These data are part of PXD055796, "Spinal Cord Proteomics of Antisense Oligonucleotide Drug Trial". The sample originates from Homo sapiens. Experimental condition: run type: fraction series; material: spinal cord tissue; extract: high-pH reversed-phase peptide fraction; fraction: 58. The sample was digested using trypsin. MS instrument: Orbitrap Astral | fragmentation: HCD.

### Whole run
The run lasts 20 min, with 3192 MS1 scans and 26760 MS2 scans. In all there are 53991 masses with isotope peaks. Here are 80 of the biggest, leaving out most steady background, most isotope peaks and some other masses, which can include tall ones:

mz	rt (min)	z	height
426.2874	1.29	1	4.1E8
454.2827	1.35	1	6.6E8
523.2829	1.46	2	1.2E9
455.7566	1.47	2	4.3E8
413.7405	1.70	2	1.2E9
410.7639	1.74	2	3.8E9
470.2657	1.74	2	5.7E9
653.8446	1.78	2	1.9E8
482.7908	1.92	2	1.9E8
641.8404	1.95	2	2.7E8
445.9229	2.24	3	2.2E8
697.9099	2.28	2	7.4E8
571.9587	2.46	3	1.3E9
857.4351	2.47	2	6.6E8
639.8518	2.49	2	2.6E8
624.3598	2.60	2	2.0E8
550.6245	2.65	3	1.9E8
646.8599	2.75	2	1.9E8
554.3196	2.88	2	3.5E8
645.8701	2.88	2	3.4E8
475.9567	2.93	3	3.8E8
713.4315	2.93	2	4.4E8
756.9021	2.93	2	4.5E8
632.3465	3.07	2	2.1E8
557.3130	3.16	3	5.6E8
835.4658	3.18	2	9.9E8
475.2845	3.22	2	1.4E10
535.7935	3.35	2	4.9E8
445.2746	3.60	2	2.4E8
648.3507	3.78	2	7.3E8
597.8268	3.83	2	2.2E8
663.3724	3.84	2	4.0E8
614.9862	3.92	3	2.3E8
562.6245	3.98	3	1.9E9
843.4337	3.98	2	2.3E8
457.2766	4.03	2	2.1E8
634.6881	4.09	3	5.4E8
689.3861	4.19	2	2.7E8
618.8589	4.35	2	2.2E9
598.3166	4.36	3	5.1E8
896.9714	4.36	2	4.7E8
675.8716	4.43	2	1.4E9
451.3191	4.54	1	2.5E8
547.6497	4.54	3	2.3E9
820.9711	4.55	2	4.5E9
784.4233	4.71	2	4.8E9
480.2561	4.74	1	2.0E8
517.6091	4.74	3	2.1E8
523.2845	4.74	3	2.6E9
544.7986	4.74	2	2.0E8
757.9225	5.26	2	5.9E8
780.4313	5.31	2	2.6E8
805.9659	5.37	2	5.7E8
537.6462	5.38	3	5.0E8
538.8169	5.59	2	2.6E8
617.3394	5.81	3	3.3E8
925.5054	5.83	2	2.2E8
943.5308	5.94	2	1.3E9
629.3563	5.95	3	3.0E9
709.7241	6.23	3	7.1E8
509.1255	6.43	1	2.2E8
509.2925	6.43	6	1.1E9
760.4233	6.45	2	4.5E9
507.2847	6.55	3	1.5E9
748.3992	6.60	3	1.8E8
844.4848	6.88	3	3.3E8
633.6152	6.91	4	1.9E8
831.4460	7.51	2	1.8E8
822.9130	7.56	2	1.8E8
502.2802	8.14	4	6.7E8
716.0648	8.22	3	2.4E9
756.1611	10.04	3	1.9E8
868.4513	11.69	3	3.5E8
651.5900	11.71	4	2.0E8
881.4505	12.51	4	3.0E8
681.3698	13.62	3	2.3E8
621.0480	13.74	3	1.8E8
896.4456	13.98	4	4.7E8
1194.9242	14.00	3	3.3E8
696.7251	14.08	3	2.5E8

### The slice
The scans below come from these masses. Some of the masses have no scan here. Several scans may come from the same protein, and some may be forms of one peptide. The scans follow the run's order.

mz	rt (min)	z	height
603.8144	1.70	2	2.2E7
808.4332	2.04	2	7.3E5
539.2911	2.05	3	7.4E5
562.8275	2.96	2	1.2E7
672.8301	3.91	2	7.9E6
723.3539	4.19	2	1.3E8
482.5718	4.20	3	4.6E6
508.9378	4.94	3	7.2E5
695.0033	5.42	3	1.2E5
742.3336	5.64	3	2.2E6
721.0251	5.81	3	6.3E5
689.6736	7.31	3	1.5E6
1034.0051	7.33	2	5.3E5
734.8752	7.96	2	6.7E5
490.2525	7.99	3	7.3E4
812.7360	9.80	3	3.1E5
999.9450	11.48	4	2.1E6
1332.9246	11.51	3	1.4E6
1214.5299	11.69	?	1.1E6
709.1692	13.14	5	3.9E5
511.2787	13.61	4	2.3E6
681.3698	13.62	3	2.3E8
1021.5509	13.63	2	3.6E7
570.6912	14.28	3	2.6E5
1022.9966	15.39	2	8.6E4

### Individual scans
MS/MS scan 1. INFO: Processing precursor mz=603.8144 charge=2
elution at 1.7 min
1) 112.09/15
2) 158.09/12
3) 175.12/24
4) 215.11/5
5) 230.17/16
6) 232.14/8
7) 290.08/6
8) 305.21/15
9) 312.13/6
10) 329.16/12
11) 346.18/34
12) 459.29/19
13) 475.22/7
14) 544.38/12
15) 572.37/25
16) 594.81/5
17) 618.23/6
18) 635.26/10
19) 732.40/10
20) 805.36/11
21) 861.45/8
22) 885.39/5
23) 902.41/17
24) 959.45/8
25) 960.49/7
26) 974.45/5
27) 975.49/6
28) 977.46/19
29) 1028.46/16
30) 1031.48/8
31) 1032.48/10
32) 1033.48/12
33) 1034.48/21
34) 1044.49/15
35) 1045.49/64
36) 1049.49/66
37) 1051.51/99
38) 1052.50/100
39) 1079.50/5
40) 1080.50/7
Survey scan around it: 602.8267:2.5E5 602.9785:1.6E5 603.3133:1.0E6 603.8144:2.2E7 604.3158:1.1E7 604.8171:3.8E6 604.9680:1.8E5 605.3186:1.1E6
Putative peptide: (tmtpro)-PGIC(cam)ENGR [almost certain, 99%]
Fragment ions:
1) 112.09/15 Imm-R-17
2) 158.09/12 y1-17
3) 175.12/24 y1
4) 215.11/5 y2-17
5) 230.17/16 ?
6) 232.14/8 y2
7) 290.08/6 ?
8) 305.21/15 whole tag
9) 312.13/6 ?
10) 329.16/12 y3-17
11) 346.18/34 y3
12) 459.29/19 b2
13) 475.22/7 y4
14) 544.38/12 a3
15) 572.37/25 b3
16) 594.81/5 precursor-18^2
17) 618.23/6 y5-17
18) 635.26/10 y5
19) 732.40/10 b4
20) 805.36/11 y7
21) 861.45/8 b5
22) 885.39/5 ?
23) 902.41/17 ?
24) 959.45/8 ?
25) 960.49/7 ?
26) 974.45/5 ?
27) 975.49/6 b6
28) 977.46/19 ?
29) 1028.46/16 ?
30) 1031.48/8 ?
31) 1032.48/10 ?
32) 1033.48/12 ?
33) 1034.48/21 ?
34) 1044.49/15 ?
35) 1045.49/64 ?
36) 1049.49/66 ?
37) 1051.51/99 ?
38) 1052.50/100 ?
39) 1079.50/5 ?
40) 1080.50/7 ?

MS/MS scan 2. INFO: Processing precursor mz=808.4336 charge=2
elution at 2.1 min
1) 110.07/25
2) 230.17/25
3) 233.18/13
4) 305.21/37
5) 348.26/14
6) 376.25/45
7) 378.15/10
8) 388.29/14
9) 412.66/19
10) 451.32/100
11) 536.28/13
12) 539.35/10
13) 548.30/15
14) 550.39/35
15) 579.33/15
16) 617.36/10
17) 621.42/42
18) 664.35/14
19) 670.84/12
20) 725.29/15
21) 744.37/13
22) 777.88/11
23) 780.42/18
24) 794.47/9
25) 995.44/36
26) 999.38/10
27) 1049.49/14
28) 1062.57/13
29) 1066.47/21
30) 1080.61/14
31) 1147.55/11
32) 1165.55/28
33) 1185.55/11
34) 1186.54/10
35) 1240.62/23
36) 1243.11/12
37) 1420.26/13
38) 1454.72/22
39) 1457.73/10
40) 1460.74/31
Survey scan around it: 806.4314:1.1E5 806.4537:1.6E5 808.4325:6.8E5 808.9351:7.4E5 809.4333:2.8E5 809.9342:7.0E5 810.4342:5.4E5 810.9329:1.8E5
Putative peptide: (tmtpro)-AC(cam)AGSEDAVK(tmtpro) [almost certain, 99%]
Fragment ions:
1) 110.07/25 ?
2) 230.17/25 ?
3) 233.18/13 ?
4) 305.21/37 whole tag
5) 348.26/14 a1
6) 376.25/45 b1
7) 378.15/10 ?
8) 388.29/14 ?
9) 412.66/19 ?
10) 451.32/100 y1
11) 536.28/13 b2
12) 539.35/10 ?
13) 548.30/15 ?
14) 550.39/35 y2
15) 579.33/15 a3
16) 617.36/10 ?
17) 621.42/42 y3
18) 664.35/14 ?
19) 670.84/12 ?
20) 725.29/15 ?
21) 744.37/13 ?
22) 777.88/11 ?
23) 780.42/18 ?
24) 794.47/9 ?
25) 995.44/36 b7
26) 999.38/10 ?
27) 1049.49/14 ?
28) 1062.57/13 y8-18
29) 1066.47/21 b8
30) 1080.61/14 ?
31) 1147.55/11 ?
32) 1165.55/28 b9
33) 1185.55/11 ?
34) 1186.54/10 ?
35) 1240.62/23 y9
36) 1243.11/12 ?
37) 1420.26/13 ?
38) 1454.72/22 ?
39) 1457.73/10 ?
40) 1460.74/31 ?

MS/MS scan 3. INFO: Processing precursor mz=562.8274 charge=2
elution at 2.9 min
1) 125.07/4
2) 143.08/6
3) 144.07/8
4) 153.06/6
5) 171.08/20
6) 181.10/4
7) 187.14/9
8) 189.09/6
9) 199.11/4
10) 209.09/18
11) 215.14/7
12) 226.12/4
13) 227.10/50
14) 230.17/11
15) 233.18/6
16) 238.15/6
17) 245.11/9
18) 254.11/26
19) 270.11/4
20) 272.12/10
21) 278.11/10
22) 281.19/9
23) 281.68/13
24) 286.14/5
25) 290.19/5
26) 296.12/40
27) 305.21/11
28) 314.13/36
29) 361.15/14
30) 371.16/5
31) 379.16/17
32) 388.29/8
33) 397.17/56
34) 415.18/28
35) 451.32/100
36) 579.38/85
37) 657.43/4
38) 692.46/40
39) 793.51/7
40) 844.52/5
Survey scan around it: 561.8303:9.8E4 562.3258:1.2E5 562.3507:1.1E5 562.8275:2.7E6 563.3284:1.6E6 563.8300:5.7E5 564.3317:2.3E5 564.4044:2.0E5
Putative peptide: (ac)-TTSTLQK(tmtpro) [almost certain, 99%]
Fragment ions:
1) 125.07/4 ?
2) 143.08/6 ?
3) 144.07/8 b1
4) 153.06/6 ?
5) 171.08/20 TS-18 internal
6) 181.10/4 ?
7) 187.14/9 TL-28 internal
8) 189.09/6 TS internal
9) 199.11/4 ?
10) 209.09/18 ?
11) 215.14/7 TL internal
12) 226.12/4 ?
13) 227.10/50 b2-18
14) 230.17/11 ?
15) 233.18/6 ?
16) 238.15/6 ?
17) 245.11/9 b2
18) 254.11/26 ?
19) 270.11/4 ?
20) 272.12/10 ?
21) 278.11/10 ?
22) 281.19/9 ?
23) 281.68/13 ?
24) 286.14/5 ?
25) 290.19/5 ?
26) 296.12/40 ?
27) 305.21/11 whole tag
28) 314.13/36 b3-18
29) 361.15/14 ?
30) 371.16/5 ?
31) 379.16/17 ?
32) 388.29/8 ?
33) 397.17/56 ?
34) 415.18/28 b4-18
35) 451.32/100 y1
36) 579.38/85 y2
37) 657.43/4 ?
38) 692.46/40 y3
39) 793.51/7 y4
40) 844.52/5 ?

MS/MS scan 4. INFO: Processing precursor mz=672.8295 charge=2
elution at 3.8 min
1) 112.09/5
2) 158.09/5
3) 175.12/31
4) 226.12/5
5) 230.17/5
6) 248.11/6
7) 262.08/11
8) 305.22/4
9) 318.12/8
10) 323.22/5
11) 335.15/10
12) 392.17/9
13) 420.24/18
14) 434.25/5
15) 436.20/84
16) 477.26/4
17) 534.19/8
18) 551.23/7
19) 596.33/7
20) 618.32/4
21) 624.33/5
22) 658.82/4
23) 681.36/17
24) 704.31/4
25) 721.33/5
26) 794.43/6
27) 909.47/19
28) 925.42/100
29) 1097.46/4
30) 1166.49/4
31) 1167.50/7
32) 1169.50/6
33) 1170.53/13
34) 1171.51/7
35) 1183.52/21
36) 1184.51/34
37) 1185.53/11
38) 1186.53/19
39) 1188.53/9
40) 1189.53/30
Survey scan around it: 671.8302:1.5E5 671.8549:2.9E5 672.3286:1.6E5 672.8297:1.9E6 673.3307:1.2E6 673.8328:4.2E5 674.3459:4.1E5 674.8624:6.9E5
Putative peptide: (tmtpro)-DGFGIDTC(cam)R [almost certain, 99%]
Fragment ions:
1) 112.09/5 Imm-R-17
2) 158.09/5 y1-17
3) 175.12/31 y1
4) 226.12/5 ?
5) 230.17/5 ?
6) 248.11/6 ?
7) 262.08/11 TC(cam) internal
8) 305.22/4 whole tag
9) 318.12/8 y2-17
10) 323.22/5 ?
11) 335.15/10 y2
12) 392.17/9 ?
13) 420.24/18 b1
14) 434.25/5 ?
15) 436.20/84 y3
16) 477.26/4 b2
17) 534.19/8 y4-17
18) 551.23/7 y4
19) 596.33/7 a3
20) 618.32/4 ?
21) 624.33/5 b3
22) 658.82/4 ?
23) 681.36/17 b4
24) 704.31/4 y6-17
25) 721.33/5 y6
26) 794.43/6 b5
27) 909.47/19 b6
28) 925.42/100 y8
29) 1097.46/4 ?
30) 1166.49/4 ?
31) 1167.50/7 ?
32) 1169.50/6 ?
33) 1170.53/13 b8
34) 1171.51/7 ?
35) 1183.52/21 ?
36) 1184.51/34 ?
37) 1185.53/11 ?
38) 1186.53/19 ?
39) 1188.53/9 ?
40) 1189.53/30 ?

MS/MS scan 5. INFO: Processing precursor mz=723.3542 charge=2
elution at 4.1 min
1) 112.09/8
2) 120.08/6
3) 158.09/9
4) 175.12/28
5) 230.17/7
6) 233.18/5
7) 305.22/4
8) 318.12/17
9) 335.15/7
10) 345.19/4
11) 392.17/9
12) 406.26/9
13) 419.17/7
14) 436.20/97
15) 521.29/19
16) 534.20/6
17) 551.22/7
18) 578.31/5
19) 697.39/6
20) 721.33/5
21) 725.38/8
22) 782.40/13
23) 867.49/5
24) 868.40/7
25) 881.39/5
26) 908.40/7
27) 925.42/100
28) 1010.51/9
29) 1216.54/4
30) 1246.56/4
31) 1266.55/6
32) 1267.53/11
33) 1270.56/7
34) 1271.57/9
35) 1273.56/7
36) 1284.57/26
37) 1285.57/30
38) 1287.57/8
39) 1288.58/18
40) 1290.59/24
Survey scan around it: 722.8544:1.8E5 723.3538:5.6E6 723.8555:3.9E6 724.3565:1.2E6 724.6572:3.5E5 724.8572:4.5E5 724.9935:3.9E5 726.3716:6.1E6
Compared with scan 4, the neutral mass is about 101.05 Da heavier. Recurring here: scan 4's y1, y2, y3, y4, y6 and y8. Moved by the same mass: that scan's b1 to 521.29 (b2 here), b2 to 578.31 (b3 here), b3 to 725.38 (b4 here), b4 to 782.40 (b5 here), b6 to 1010.51 (b7 here).
Putative peptide: (tmtpro)-TDGFGIDTC(cam)R [almost certain, 99%]
Fragment ions:
1) 112.09/8 Imm-R-17
2) 120.08/6 Imm-F
3) 158.09/9 y1-17
4) 175.12/28 y1
5) 230.17/7 ?
6) 233.18/5 ?
7) 305.22/4 whole tag
8) 318.12/17 y2-17
9) 335.15/7 y2
10) 345.19/4 ?
11) 392.17/9 ?
12) 406.26/9 b1
13) 419.17/7 y3-17
14) 436.20/97 y3
15) 521.29/19 b2
16) 534.20/6 y4-17
17) 551.22/7 y4
18) 578.31/5 b3
19) 697.39/6 a4
20) 721.33/5 y6
21) 725.38/8 b4
22) 782.40/13 b5
23) 867.49/5 ?
24) 868.40/7 y7
25) 881.39/5 ?
26) 908.40/7 y8-17
27) 925.42/100 y8
28) 1010.51/9 b7
29) 1216.54/4 ?
30) 1246.56/4 ?
31) 1266.55/6 ?
32) 1267.53/11 ?
33) 1270.56/7 ?
34) 1271.57/9 ?
35) 1273.56/7 ?
36) 1284.57/26 ?
37) 1285.57/30 ?
38) 1287.57/8 ?
39) 1288.58/18 ?
40) 1290.59/24 ?

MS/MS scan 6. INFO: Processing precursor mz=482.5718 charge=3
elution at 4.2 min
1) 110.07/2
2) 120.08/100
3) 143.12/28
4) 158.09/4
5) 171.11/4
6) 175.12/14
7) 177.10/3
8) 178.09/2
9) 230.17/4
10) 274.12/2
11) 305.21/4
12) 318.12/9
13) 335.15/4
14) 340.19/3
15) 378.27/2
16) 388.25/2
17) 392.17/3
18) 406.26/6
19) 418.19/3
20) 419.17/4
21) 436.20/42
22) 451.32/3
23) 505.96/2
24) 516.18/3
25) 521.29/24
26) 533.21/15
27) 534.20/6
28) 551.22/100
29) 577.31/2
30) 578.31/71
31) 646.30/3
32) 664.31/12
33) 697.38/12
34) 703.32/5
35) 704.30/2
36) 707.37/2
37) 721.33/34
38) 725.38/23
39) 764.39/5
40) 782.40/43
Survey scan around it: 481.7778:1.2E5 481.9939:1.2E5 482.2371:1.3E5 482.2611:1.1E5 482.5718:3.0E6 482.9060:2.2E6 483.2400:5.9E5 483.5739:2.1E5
Same neutral mass as scan 5, at another charge and at about the same time. The peaks in common include that scan's b3, b4, b5, y1, y2, y3, y4 and y6.
Putative peptide: (tmtpro)-TDGFGIDTC(cam)R [almost certain, 99%]
Fragment ions:
1) 110.07/2 ?
2) 120.08/100 Imm-F
3) 143.12/28 GI-28 internal
4) 158.09/4 y1-17
5) 171.11/4 GI internal
6) 175.12/14 y1
7) 177.10/3 ?
8) 178.09/2 ?
9) 230.17/4 ?
10) 274.12/2 ?
11) 305.21/4 whole tag
12) 318.12/9 y2-17
13) 335.15/4 y2
14) 340.19/3 ?
15) 378.27/2 a1
16) 388.25/2 ?
17) 392.17/3 ?
18) 406.26/6 b1
19) 418.19/3 y3-18
20) 419.17/4 y3-17
21) 436.20/42 y3
22) 451.32/3 ?
23) 505.96/2 ?
24) 516.18/3 ?
25) 521.29/24 b2
26) 533.21/15 y4-18
27) 534.20/6 y4-17
28) 551.22/100 y4
29) 577.31/2 ?
30) 578.31/71 b3
31) 646.30/3 y5-18
32) 664.31/12 y5
33) 697.38/12 a4
34) 703.32/5 y6-18
35) 704.30/2 y6-17
36) 707.37/2 b4-18
37) 721.33/34 y6
38) 725.38/23 b4
39) 764.39/5 b5-18
40) 782.40/43 b5

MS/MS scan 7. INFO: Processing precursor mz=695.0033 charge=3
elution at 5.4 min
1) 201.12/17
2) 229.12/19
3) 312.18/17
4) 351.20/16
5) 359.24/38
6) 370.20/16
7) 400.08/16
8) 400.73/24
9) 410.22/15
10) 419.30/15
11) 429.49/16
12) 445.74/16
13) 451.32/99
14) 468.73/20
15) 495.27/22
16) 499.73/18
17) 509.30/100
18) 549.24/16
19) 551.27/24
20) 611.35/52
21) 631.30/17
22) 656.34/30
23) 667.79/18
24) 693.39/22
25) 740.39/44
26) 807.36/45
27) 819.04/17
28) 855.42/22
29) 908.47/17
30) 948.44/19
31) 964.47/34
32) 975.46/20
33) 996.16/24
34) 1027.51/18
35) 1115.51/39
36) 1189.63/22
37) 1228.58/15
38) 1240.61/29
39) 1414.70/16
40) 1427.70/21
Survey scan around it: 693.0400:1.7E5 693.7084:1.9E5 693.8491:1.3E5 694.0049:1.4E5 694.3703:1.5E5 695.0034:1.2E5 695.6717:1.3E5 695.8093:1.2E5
Putative peptide: (tmtpro)-GFM(ox)TN(deam)GADIDEC(cam)K(tmtpro) [highly likely, 90%]
Fragment ions:
1) 201.12/17 ?
2) 229.12/19 ?
3) 312.18/17 ?
4) 351.20/16 ?
5) 359.24/38 ?
6) 370.20/16 ?
7) 400.08/16 ?
8) 400.73/24 ?
9) 410.22/15 ?
10) 419.30/15 ?
11) 429.49/16 ?
12) 445.74/16 ?
13) 451.32/99 y1
14) 468.73/20 ?
15) 495.27/22 ?
16) 499.73/18 ?
17) 509.30/100 b2
18) 549.24/16 ?
19) 551.27/24 ?
20) 611.35/52 y2
21) 631.30/17 ?
22) 656.34/30 b3
23) 667.79/18 ?
24) 693.39/22 b4-64
25) 740.39/44 y3
26) 807.36/45 ?
27) 819.04/17 ?
28) 855.42/22 y4
29) 908.47/17 ?
30) 948.44/19 ?
31) 964.47/34 ?
32) 975.46/20 ?
33) 996.16/24 ?
34) 1027.51/18 ?
35) 1115.51/39 b8
36) 1189.63/22 ?
37) 1228.58/15 b9
38) 1240.61/29 ?
39) 1414.70/16 ?
40) 1427.70/21 ?

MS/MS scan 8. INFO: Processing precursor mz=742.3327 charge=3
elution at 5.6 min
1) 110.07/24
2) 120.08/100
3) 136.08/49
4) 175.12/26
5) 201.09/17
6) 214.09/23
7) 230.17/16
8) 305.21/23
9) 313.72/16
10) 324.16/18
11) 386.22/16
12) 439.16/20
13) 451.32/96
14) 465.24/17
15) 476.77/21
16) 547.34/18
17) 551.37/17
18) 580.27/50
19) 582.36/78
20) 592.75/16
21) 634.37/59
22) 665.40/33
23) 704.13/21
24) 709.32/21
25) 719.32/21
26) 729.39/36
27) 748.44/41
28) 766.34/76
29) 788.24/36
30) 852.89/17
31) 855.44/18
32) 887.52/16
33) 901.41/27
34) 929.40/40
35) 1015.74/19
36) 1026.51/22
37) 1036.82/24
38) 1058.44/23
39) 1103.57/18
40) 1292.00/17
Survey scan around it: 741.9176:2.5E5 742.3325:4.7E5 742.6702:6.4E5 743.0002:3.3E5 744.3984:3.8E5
Putative peptide: (tmtpro)-C(cam)DEGYESGFM(ox)M(ox)MK(tmtpro) [almost certain, 98%]
Fragment ions:
1) 110.07/24 ?
2) 120.08/100 Imm-F
3) 136.08/49 Imm-Y
4) 175.12/26 ?
5) 201.09/17 ?
6) 214.09/23 ?
7) 230.17/16 ?
8) 305.21/23 whole tag
9) 313.72/16 ?
10) 324.16/18 ?
11) 386.22/16 ?
12) 439.16/20 SGFM(ox) internal
13) 451.32/96 y1
14) 465.24/17 b1
15) 476.77/21 ?
16) 547.34/18 ?
17) 551.37/17 ?
18) 580.27/50 b2
19) 582.36/78 y2
20) 592.75/16 ?
21) 634.37/59 ?
22) 665.40/33 y3-64
23) 704.13/21 ?
24) 709.32/21 b3
25) 719.32/21 ?
26) 729.39/36 y3
27) 748.44/41 ?
28) 766.34/76 b4
29) 788.24/36 ?
30) 852.89/17 ?
31) 855.44/18 ?
32) 887.52/16 ?
33) 901.41/27 a5
34) 929.40/40 b5
35) 1015.74/19 ?
36) 1026.51/22 ?
37) 1036.82/24 ?
38) 1058.44/23 b6
39) 1103.57/18 ?
40) 1292.00/17 ?

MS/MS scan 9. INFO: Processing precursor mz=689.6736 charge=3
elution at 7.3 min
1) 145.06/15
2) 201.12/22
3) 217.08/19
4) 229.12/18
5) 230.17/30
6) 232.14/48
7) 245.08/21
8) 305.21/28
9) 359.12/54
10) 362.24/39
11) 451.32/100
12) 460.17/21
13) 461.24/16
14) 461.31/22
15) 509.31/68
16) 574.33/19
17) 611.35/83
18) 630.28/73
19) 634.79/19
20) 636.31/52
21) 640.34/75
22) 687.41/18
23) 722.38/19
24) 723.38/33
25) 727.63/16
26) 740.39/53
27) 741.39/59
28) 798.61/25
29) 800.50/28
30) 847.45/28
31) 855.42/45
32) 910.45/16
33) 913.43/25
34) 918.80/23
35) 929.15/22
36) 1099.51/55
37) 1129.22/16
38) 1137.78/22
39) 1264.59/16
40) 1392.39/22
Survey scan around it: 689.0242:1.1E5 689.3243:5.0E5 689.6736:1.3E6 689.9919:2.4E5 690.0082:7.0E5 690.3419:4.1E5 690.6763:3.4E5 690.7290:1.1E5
Compared with scan 7, the neutral mass is about 15.99 Da lighter. Recurring here: that scan's b2, y1, y2, y3 and y4. Shifted by that mass: scan 7's b3 to 640.34, b8 to 1099.51.
Putative peptide: (tmtpro)-GFMTN(deam)GADIDEC(cam)K(tmtpro) [highly likely, 95%]
Fragment ions:
1) 145.06/15 ?
2) 201.12/22 DI-28 internal
3) 217.08/19 TN(deam) internal
4) 229.12/18 DI internal
5) 230.17/30 ?
6) 232.14/48 ?
7) 245.08/21 DE internal
8) 305.21/28 whole tag
9) 359.12/54 N(deam)GAD internal
10) 362.24/39 b1
11) 451.32/100 y1
12) 460.17/21 ?
13) 461.24/16 ?
14) 461.31/22 ?
15) 509.31/68 b2
16) 574.33/19 ?
17) 611.35/83 y2
18) 630.28/73 ?
19) 634.79/19 ?
20) 636.31/52 ?
21) 640.34/75 b3
22) 687.41/18 ?
23) 722.38/19 y3-18
24) 723.38/33 b4-18
25) 727.63/16 ?
26) 740.39/53 y3
27) 741.39/59 b4
28) 798.61/25 ?
29) 800.50/28 ?
30) 847.45/28 ?
31) 855.42/45 y4
32) 910.45/16 ?
33) 913.43/25 b6
34) 918.80/23 ?
35) 929.15/22 ?
36) 1099.51/55 b8
37) 1129.22/16 ?
38) 1137.78/22 ?
39) 1264.59/16 ?
40) 1392.39/22 ?

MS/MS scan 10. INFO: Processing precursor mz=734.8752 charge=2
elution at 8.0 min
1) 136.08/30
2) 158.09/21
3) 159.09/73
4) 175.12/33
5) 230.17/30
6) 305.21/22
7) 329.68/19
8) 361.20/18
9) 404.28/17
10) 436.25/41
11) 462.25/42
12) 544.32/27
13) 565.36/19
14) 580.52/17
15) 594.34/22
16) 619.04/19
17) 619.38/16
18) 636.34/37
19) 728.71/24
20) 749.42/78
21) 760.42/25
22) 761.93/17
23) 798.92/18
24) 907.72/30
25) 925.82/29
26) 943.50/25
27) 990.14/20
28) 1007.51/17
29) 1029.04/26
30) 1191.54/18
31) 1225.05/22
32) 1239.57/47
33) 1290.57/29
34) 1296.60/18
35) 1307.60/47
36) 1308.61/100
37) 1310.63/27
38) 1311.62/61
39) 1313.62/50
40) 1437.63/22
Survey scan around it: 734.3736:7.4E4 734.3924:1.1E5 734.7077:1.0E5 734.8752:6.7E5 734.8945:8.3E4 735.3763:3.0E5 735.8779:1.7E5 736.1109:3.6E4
Putative peptide: (tmtpro)-MEALEETWR [almost certain, 99%]
Fragment ions:
1) 136.08/30 ?
2) 158.09/21 y1-17
3) 159.09/73 Imm-W
4) 175.12/33 y1
5) 230.17/30 ?
6) 305.21/22 whole tag
7) 329.68/19 ?
8) 361.20/18 y2
9) 404.28/17 ?
10) 436.25/41 b1
11) 462.25/42 y3
12) 544.32/27 ?
13) 565.36/19 ?
14) 580.52/17 ?
15) 594.34/22 ?
16) 619.04/19 ?
17) 619.38/16 ?
18) 636.34/37 b3
19) 728.71/24 ?
20) 749.42/78 b4
21) 760.42/25 ?
22) 761.93/17 ?
23) 798.92/18 ?
24) 907.72/30 ?
25) 925.82/29 ?
26) 943.50/25 ?
27) 990.14/20 ?
28) 1007.51/17 b6
29) 1029.04/26 ?
30) 1191.54/18 ?
31) 1225.05/22 ?
32) 1239.57/47 ?
33) 1290.57/29 ?
34) 1296.60/18 ?
35) 1307.60/47 ?
36) 1308.61/100 ?
37) 1310.63/27 ?
38) 1311.62/61 ?
39) 1313.62/50 ?
40) 1437.63/22 ?

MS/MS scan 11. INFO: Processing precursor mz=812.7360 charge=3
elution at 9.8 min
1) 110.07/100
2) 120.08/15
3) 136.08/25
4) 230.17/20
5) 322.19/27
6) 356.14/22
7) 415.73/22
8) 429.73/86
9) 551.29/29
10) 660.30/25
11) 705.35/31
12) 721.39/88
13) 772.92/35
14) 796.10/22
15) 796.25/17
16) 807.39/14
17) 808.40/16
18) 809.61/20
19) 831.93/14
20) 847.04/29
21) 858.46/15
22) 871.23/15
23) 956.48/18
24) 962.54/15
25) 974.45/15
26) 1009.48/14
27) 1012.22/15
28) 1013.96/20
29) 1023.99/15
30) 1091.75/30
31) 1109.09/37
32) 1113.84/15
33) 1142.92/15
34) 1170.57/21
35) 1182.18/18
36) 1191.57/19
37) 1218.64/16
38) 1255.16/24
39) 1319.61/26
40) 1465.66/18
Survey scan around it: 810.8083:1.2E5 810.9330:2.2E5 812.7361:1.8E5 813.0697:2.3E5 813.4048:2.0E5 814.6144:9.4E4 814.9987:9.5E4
Putative peptide: (tmtpro)-GVMEHLEQQAQGFPEEFR [highly likely, 90%]
Fragment ions:
1) 110.07/100 Imm-H
2) 120.08/15 Imm-F
3) 136.08/25 ?
4) 230.17/20 ?
5) 322.19/27 y2
6) 356.14/22 PEE internal
7) 415.73/22 ?
8) 429.73/86 b5^2
9) 551.29/29 ?
10) 660.30/25 y5-17
11) 705.35/31 b10-18^2
12) 721.39/88 b4
13) 772.92/35 ?
14) 796.10/22 ?
15) 796.25/17 ?
16) 807.39/14 ?
17) 808.40/16 ?
18) 809.61/20 ?
19) 831.93/14 ?
20) 847.04/29 ?
21) 858.46/15 b5
22) 871.23/15 ?
23) 956.48/18 ?
24) 962.54/15 ?
25) 974.45/15 ?
26) 1009.48/14 y8
27) 1012.22/15 ?
28) 1013.96/20 ?
29) 1023.99/15 ?
30) 1091.75/30 ?
31) 1109.09/37 ?
32) 1113.84/15 ?
33) 1142.92/15 ?
34) 1170.57/21 ?
35) 1182.18/18 ?
36) 1191.57/19 ?
37) 1218.64/16 ?
38) 1255.16/24 ?
39) 1319.61/26 y11-17
40) 1465.66/18 y12

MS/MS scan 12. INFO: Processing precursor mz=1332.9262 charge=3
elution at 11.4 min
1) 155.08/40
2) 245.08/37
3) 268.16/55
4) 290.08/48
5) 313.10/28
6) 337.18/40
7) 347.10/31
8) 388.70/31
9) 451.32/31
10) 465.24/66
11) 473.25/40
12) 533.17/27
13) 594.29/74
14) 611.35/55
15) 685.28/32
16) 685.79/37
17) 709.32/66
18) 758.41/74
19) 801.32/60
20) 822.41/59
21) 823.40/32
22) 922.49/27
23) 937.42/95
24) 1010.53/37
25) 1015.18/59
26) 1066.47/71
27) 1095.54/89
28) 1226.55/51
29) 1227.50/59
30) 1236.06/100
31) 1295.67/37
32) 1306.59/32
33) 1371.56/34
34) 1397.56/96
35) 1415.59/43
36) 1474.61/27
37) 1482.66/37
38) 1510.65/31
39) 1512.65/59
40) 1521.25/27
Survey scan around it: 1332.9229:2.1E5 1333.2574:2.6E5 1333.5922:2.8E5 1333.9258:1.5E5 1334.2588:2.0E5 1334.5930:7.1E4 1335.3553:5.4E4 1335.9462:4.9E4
Putative peptide: (tmtpro)-C(cam)EDIDEC(cam)STIPGIC(cam)EGGEC(cam)TNTVSSYFC(cam)K(tmtpro) [highly likely, 90%]
Fragment ions:
1) 155.08/40 ?
2) 245.08/37 ?
3) 268.16/55 IPG internal
4) 290.08/48 ?
5) 313.10/28 ?
6) 337.18/40 ?
7) 347.10/31 C(cam)EG internal
8) 388.70/31 ?
9) 451.32/31 y1
10) 465.24/66 b1
11) 473.25/40 ?
12) 533.17/27 ?
13) 594.29/74 b2
14) 611.35/55 y2
15) 685.28/32 ?
16) 685.79/37 ?
17) 709.32/66 b3
18) 758.41/74 y3
19) 801.32/60 ?
20) 822.41/59 b4
21) 823.40/32 ?
22) 922.49/27 ?
23) 937.42/95 b5
24) 1010.53/37 ?
25) 1015.18/59 ?
26) 1066.47/71 b6
27) 1095.54/89 y6
28) 1226.55/51 y19-18^2
29) 1227.50/59 ?
30) 1236.06/100 ?
31) 1295.67/37 y8
32) 1306.59/32 ?
33) 1371.56/34 ?
34) 1397.56/96 ?
35) 1415.59/43 ?
36) 1474.61/27 ?
37) 1482.66/37 ?
38) 1510.65/31 ?
39) 1512.65/59 ?
40) 1521.25/27 ?

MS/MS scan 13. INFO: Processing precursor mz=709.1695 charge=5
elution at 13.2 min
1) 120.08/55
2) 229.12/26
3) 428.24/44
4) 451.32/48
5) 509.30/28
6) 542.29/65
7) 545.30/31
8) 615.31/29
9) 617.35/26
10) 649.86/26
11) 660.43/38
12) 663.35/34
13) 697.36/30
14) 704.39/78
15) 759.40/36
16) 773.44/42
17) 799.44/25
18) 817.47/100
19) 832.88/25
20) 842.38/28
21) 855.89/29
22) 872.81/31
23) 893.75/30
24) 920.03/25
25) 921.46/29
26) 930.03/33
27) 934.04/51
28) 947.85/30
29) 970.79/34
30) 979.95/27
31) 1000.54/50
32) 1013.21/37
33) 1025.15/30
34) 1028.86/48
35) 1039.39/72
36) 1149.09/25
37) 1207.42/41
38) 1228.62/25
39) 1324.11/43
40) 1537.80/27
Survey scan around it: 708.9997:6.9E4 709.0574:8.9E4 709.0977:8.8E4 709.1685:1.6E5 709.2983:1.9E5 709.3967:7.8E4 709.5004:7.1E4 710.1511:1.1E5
Putative peptide: (tmtpro)-QAEAILSNQEYTLAHLEPPDSLEAAEAGIR picked at isotope +1 [about even, 60%]
Fragment ions:
1) 120.08/55 ?
2) 229.12/26 ?
3) 428.24/44 ?
4) 451.32/48 ?
5) 509.30/28 ?
6) 542.29/65 ?
7) 545.30/31 y5
8) 615.31/29 ?
9) 617.35/26 ?
10) 649.86/26 ?
11) 660.43/38 ?
12) 663.35/34 ?
13) 697.36/30 ?
14) 704.39/78 b4
15) 759.40/36 ?
16) 773.44/42 ?
17) 799.44/25 ?
18) 817.47/100 b5
19) 832.88/25 ?
20) 842.38/28 ?
21) 855.89/29 ?
22) 872.81/31 ?
23) 893.75/30 ?
24) 920.03/25 ?
25) 921.46/29 ?
26) 930.03/33 ?
27) 934.04/51 ?
28) 947.85/30 ?
29) 970.79/34 ?
30) 979.95/27 ?
31) 1000.54/50 ?
32) 1013.21/37 ?
33) 1025.15/30 ?
34) 1028.86/48 ?
35) 1039.39/72 ?
36) 1149.09/25 ?
37) 1207.42/41 ?
38) 1228.62/25 y12
39) 1324.11/43 ?
40) 1537.80/27 ?

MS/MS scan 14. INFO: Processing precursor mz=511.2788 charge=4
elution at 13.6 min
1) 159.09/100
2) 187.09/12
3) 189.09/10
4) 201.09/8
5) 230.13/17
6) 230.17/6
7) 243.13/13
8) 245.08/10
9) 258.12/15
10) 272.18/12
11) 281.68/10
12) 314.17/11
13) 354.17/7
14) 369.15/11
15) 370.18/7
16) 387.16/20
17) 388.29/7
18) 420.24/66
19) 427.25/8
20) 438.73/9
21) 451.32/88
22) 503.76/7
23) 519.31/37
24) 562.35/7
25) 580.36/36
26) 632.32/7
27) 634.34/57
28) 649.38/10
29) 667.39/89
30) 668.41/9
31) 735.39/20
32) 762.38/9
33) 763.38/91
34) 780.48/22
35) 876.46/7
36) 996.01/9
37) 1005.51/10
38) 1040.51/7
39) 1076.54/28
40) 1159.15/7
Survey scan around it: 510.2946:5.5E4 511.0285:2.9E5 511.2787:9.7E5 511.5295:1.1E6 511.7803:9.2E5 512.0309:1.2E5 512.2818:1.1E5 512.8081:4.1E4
Putative peptide: (tmtpro)-DVDEIEAWISEK(tmtpro) [almost certain, 99%]
Fragment ions:
1) 159.09/100 Imm-W
2) 187.09/12 ?
3) 189.09/10 ?
4) 201.09/8 EA internal
5) 230.13/17 AW-28 internal
6) 230.17/6 ?
7) 243.13/13 EI internal
8) 245.08/10 DE internal
9) 258.12/15 AW internal
10) 272.18/12 ?
11) 281.68/10 y2-18^2
12) 314.17/11 IEA internal
13) 354.17/7 ?
14) 369.15/11 EAW-18 internal
15) 370.18/7 ?
16) 387.16/20 EAW internal
17) 388.29/7 ?
18) 420.24/66 b1
19) 427.25/8 ?
20) 438.73/9 ?
21) 451.32/88 y1
22) 503.76/7 ?
23) 519.31/37 b2
24) 562.35/7 y2-18
25) 580.36/36 y2
26) 632.32/7 ?
27) 634.34/57 b3
28) 649.38/10 y3-18
29) 667.39/89 y3
30) 668.41/9 ?
31) 735.39/20 a4
32) 762.38/9 ?
33) 763.38/91 b4
34) 780.48/22 y4
35) 876.46/7 b5
36) 996.01/9 ?
37) 1005.51/10 b6
38) 1040.51/7 ?
39) 1076.54/28 b7
40) 1159.15/7 ?

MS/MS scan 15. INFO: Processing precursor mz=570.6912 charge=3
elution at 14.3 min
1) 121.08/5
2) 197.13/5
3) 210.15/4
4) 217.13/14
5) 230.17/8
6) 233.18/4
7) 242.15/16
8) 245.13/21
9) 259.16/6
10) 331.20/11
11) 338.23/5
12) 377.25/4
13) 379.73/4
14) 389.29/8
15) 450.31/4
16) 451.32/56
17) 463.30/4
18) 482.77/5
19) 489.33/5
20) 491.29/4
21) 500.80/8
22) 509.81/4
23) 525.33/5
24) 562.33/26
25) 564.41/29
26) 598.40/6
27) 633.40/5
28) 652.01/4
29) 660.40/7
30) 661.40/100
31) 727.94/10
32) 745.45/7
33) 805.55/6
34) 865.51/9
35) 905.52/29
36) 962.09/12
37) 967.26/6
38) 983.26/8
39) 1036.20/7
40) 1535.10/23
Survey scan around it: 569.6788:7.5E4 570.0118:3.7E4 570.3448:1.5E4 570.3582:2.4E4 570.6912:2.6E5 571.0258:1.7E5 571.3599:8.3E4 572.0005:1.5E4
Putative peptide: (tmtpro)-WAVPFIQIK(tmtpro) [almost certain, 99%]
Fragment ions:
1) 121.08/5 ?
2) 197.13/5 VP internal
3) 210.15/4 ?
4) 217.13/14 PF-28 internal
5) 230.17/8 ?
6) 233.18/4 ?
7) 242.15/16 IQ internal
8) 245.13/21 PF internal
9) 259.16/6 ?
10) 331.20/11 ?
11) 338.23/5 ?
12) 377.25/4 ?
13) 379.73/4 ?
14) 389.29/8 ?
15) 450.31/4 ?
16) 451.32/56 y1
17) 463.30/4 a1
18) 482.77/5 ?
19) 489.33/5 ?
20) 491.29/4 b1
21) 500.80/8 ?
22) 509.81/4 ?
23) 525.33/5 y6^2
24) 562.33/26 b2
25) 564.41/29 y2
26) 598.40/6 ?
27) 633.40/5 a3
28) 652.01/4 ?
29) 660.40/7 ?
30) 661.40/100 b3
31) 727.94/10 ?
32) 745.45/7 ?
33) 805.55/6 y4
34) 865.51/9 ?
35) 905.52/29 b5
36) 962.09/12 ?
37) 967.26/6 ?
38) 983.26/8 ?
39) 1036.20/7 ?
40) 1535.10/23 ?

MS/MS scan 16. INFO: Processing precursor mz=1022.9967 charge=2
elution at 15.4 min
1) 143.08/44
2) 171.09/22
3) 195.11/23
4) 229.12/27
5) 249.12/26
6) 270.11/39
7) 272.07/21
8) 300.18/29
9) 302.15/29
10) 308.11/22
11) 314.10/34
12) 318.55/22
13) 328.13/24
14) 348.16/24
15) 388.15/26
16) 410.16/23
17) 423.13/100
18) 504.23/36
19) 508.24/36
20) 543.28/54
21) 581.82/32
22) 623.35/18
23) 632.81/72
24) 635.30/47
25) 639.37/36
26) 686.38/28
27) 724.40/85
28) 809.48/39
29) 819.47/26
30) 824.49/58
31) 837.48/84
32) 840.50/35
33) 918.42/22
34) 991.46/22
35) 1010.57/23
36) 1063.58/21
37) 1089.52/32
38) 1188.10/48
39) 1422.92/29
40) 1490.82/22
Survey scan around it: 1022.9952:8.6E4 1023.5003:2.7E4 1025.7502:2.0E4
Putative peptide: (tmtpro)-GNFTLPEVAEC(cam)FDEI [more likely than not, 65%]
Fragment ions:
1) 143.08/44 ?
2) 171.09/22 ?
3) 195.11/23 ?
4) 229.12/27 ?
5) 249.12/26 ?
6) 270.11/39 ?
7) 272.07/21 ?
8) 300.18/29 ?
9) 302.15/29 ?
10) 308.11/22 ?
11) 314.10/34 ?
12) 318.55/22 ?
13) 328.13/24 ?
14) 348.16/24 ?
15) 388.15/26 ?
16) 410.16/23 ?
17) 423.13/100 ?
18) 504.23/36 ?
19) 508.24/36 ?
20) 543.28/54 ?
21) 581.82/32 ?
22) 623.35/18 b3
23) 632.81/72 ?
24) 635.30/47 ?
25) 639.37/36 ?
26) 686.38/28 ?
27) 724.40/85 b4
28) 809.48/39 a5
29) 819.47/26 b5-18
30) 824.49/58 ?
31) 837.48/84 b5
32) 840.50/35 ?
33) 918.42/22 ?
34) 991.46/22 ?
35) 1010.57/23 ?
36) 1063.58/21 b7
37) 1089.52/32 ?
38) 1188.10/48 ?
39) 1422.92/29 ?
40) 1490.82/22 ?

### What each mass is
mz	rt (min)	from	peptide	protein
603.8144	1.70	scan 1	(tmtpro)-PGIC(cam)ENGR	FBN1 (or a close relative)
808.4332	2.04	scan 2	(tmtpro)-AC(cam)AGSEDAVK(tmtpro)	SPTAN1
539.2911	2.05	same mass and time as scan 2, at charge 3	(tmtpro)-AC(cam)AGSEDAVK(tmtpro)	SPTAN1
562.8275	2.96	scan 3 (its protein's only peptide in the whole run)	(ac)-TTSTLQK(tmtpro)	VPS4A (rests on one peptide)
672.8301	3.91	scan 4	(tmtpro)-DGFGIDTC(cam)R	CAPNS1
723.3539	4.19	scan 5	(tmtpro)-TDGFGIDTC(cam)R	CAPNS1
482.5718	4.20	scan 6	(tmtpro)-TDGFGIDTC(cam)R	CAPNS1
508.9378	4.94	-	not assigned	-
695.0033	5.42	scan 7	(tmtpro)-GFM(ox)TN(deam)GADIDEC(cam)K(tmtpro)	FBN1
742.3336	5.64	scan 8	(tmtpro)-C(cam)DEGYESGFM(ox)M(ox)MK(tmtpro)	FBN1
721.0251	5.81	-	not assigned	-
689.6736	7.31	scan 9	(tmtpro)-GFMTN(deam)GADIDEC(cam)K(tmtpro)	FBN1
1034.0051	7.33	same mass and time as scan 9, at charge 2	(tmtpro)-GFMTN(deam)GADIDEC(cam)K(tmtpro)	FBN1
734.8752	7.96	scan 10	(tmtpro)-MEALEETWR	SPTAN1
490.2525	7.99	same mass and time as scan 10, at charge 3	(tmtpro)-MEALEETWR	SPTAN1
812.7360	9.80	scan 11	(tmtpro)-GVMEHLEQQAQGFPEEFR	SPTB
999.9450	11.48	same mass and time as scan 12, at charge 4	(tmtpro)-C(cam)EDIDEC(cam)STIPGIC(cam)EGGEC(cam)TNTVSSYFC(cam)K(tmtpro)	FBN1
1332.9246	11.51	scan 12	(tmtpro)-C(cam)EDIDEC(cam)STIPGIC(cam)EGGEC(cam)TNTVSSYFC(cam)K(tmtpro)	FBN1
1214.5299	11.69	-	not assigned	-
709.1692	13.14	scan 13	(tmtpro)-QAEAILSNQEYTLAHLEPPDSLEAAEAGIR picked at isotope +1 (uncertain)	SPTB, if the peptide is right
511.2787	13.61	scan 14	(tmtpro)-DVDEIEAWISEK(tmtpro)	SPTAN1
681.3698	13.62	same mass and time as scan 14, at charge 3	(tmtpro)-DVDEIEAWISEK(tmtpro)	SPTAN1
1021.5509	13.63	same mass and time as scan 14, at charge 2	(tmtpro)-DVDEIEAWISEK(tmtpro)	SPTAN1
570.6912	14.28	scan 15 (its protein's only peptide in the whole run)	(tmtpro)-WAVPFIQIK(tmtpro)	EPG5 (rests on one peptide)
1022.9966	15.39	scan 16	(tmtpro)-GNFTLPEVAEC(cam)FDEI (uncertain)	HNRNPU, if the peptide is right

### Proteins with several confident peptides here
- Scans 1, 7, 8, 9 and 12: 4 peptides of Fibrillin-1 (FBN1, P35555). These scans cover residues 286-314, 1097-1109, 2299-2306 and 2395-2407 of its 2871 residues. 1 of the peptides could also come from a close relative.
- Scans 2, 10 and 14: 3 peptides of Spectrin alpha chain, non-erythrocytic 1 (SPTAN1, Q13813). These scans cover residues 1559-1570, 1621-1630 and 2172-2180 of its 2472 residues.
- Scans 4, 5 and 6: 2 peptides of Calpain small subunit 1 (CAPNS1, P04632). These scans cover residues 136-145 of its 268 residues.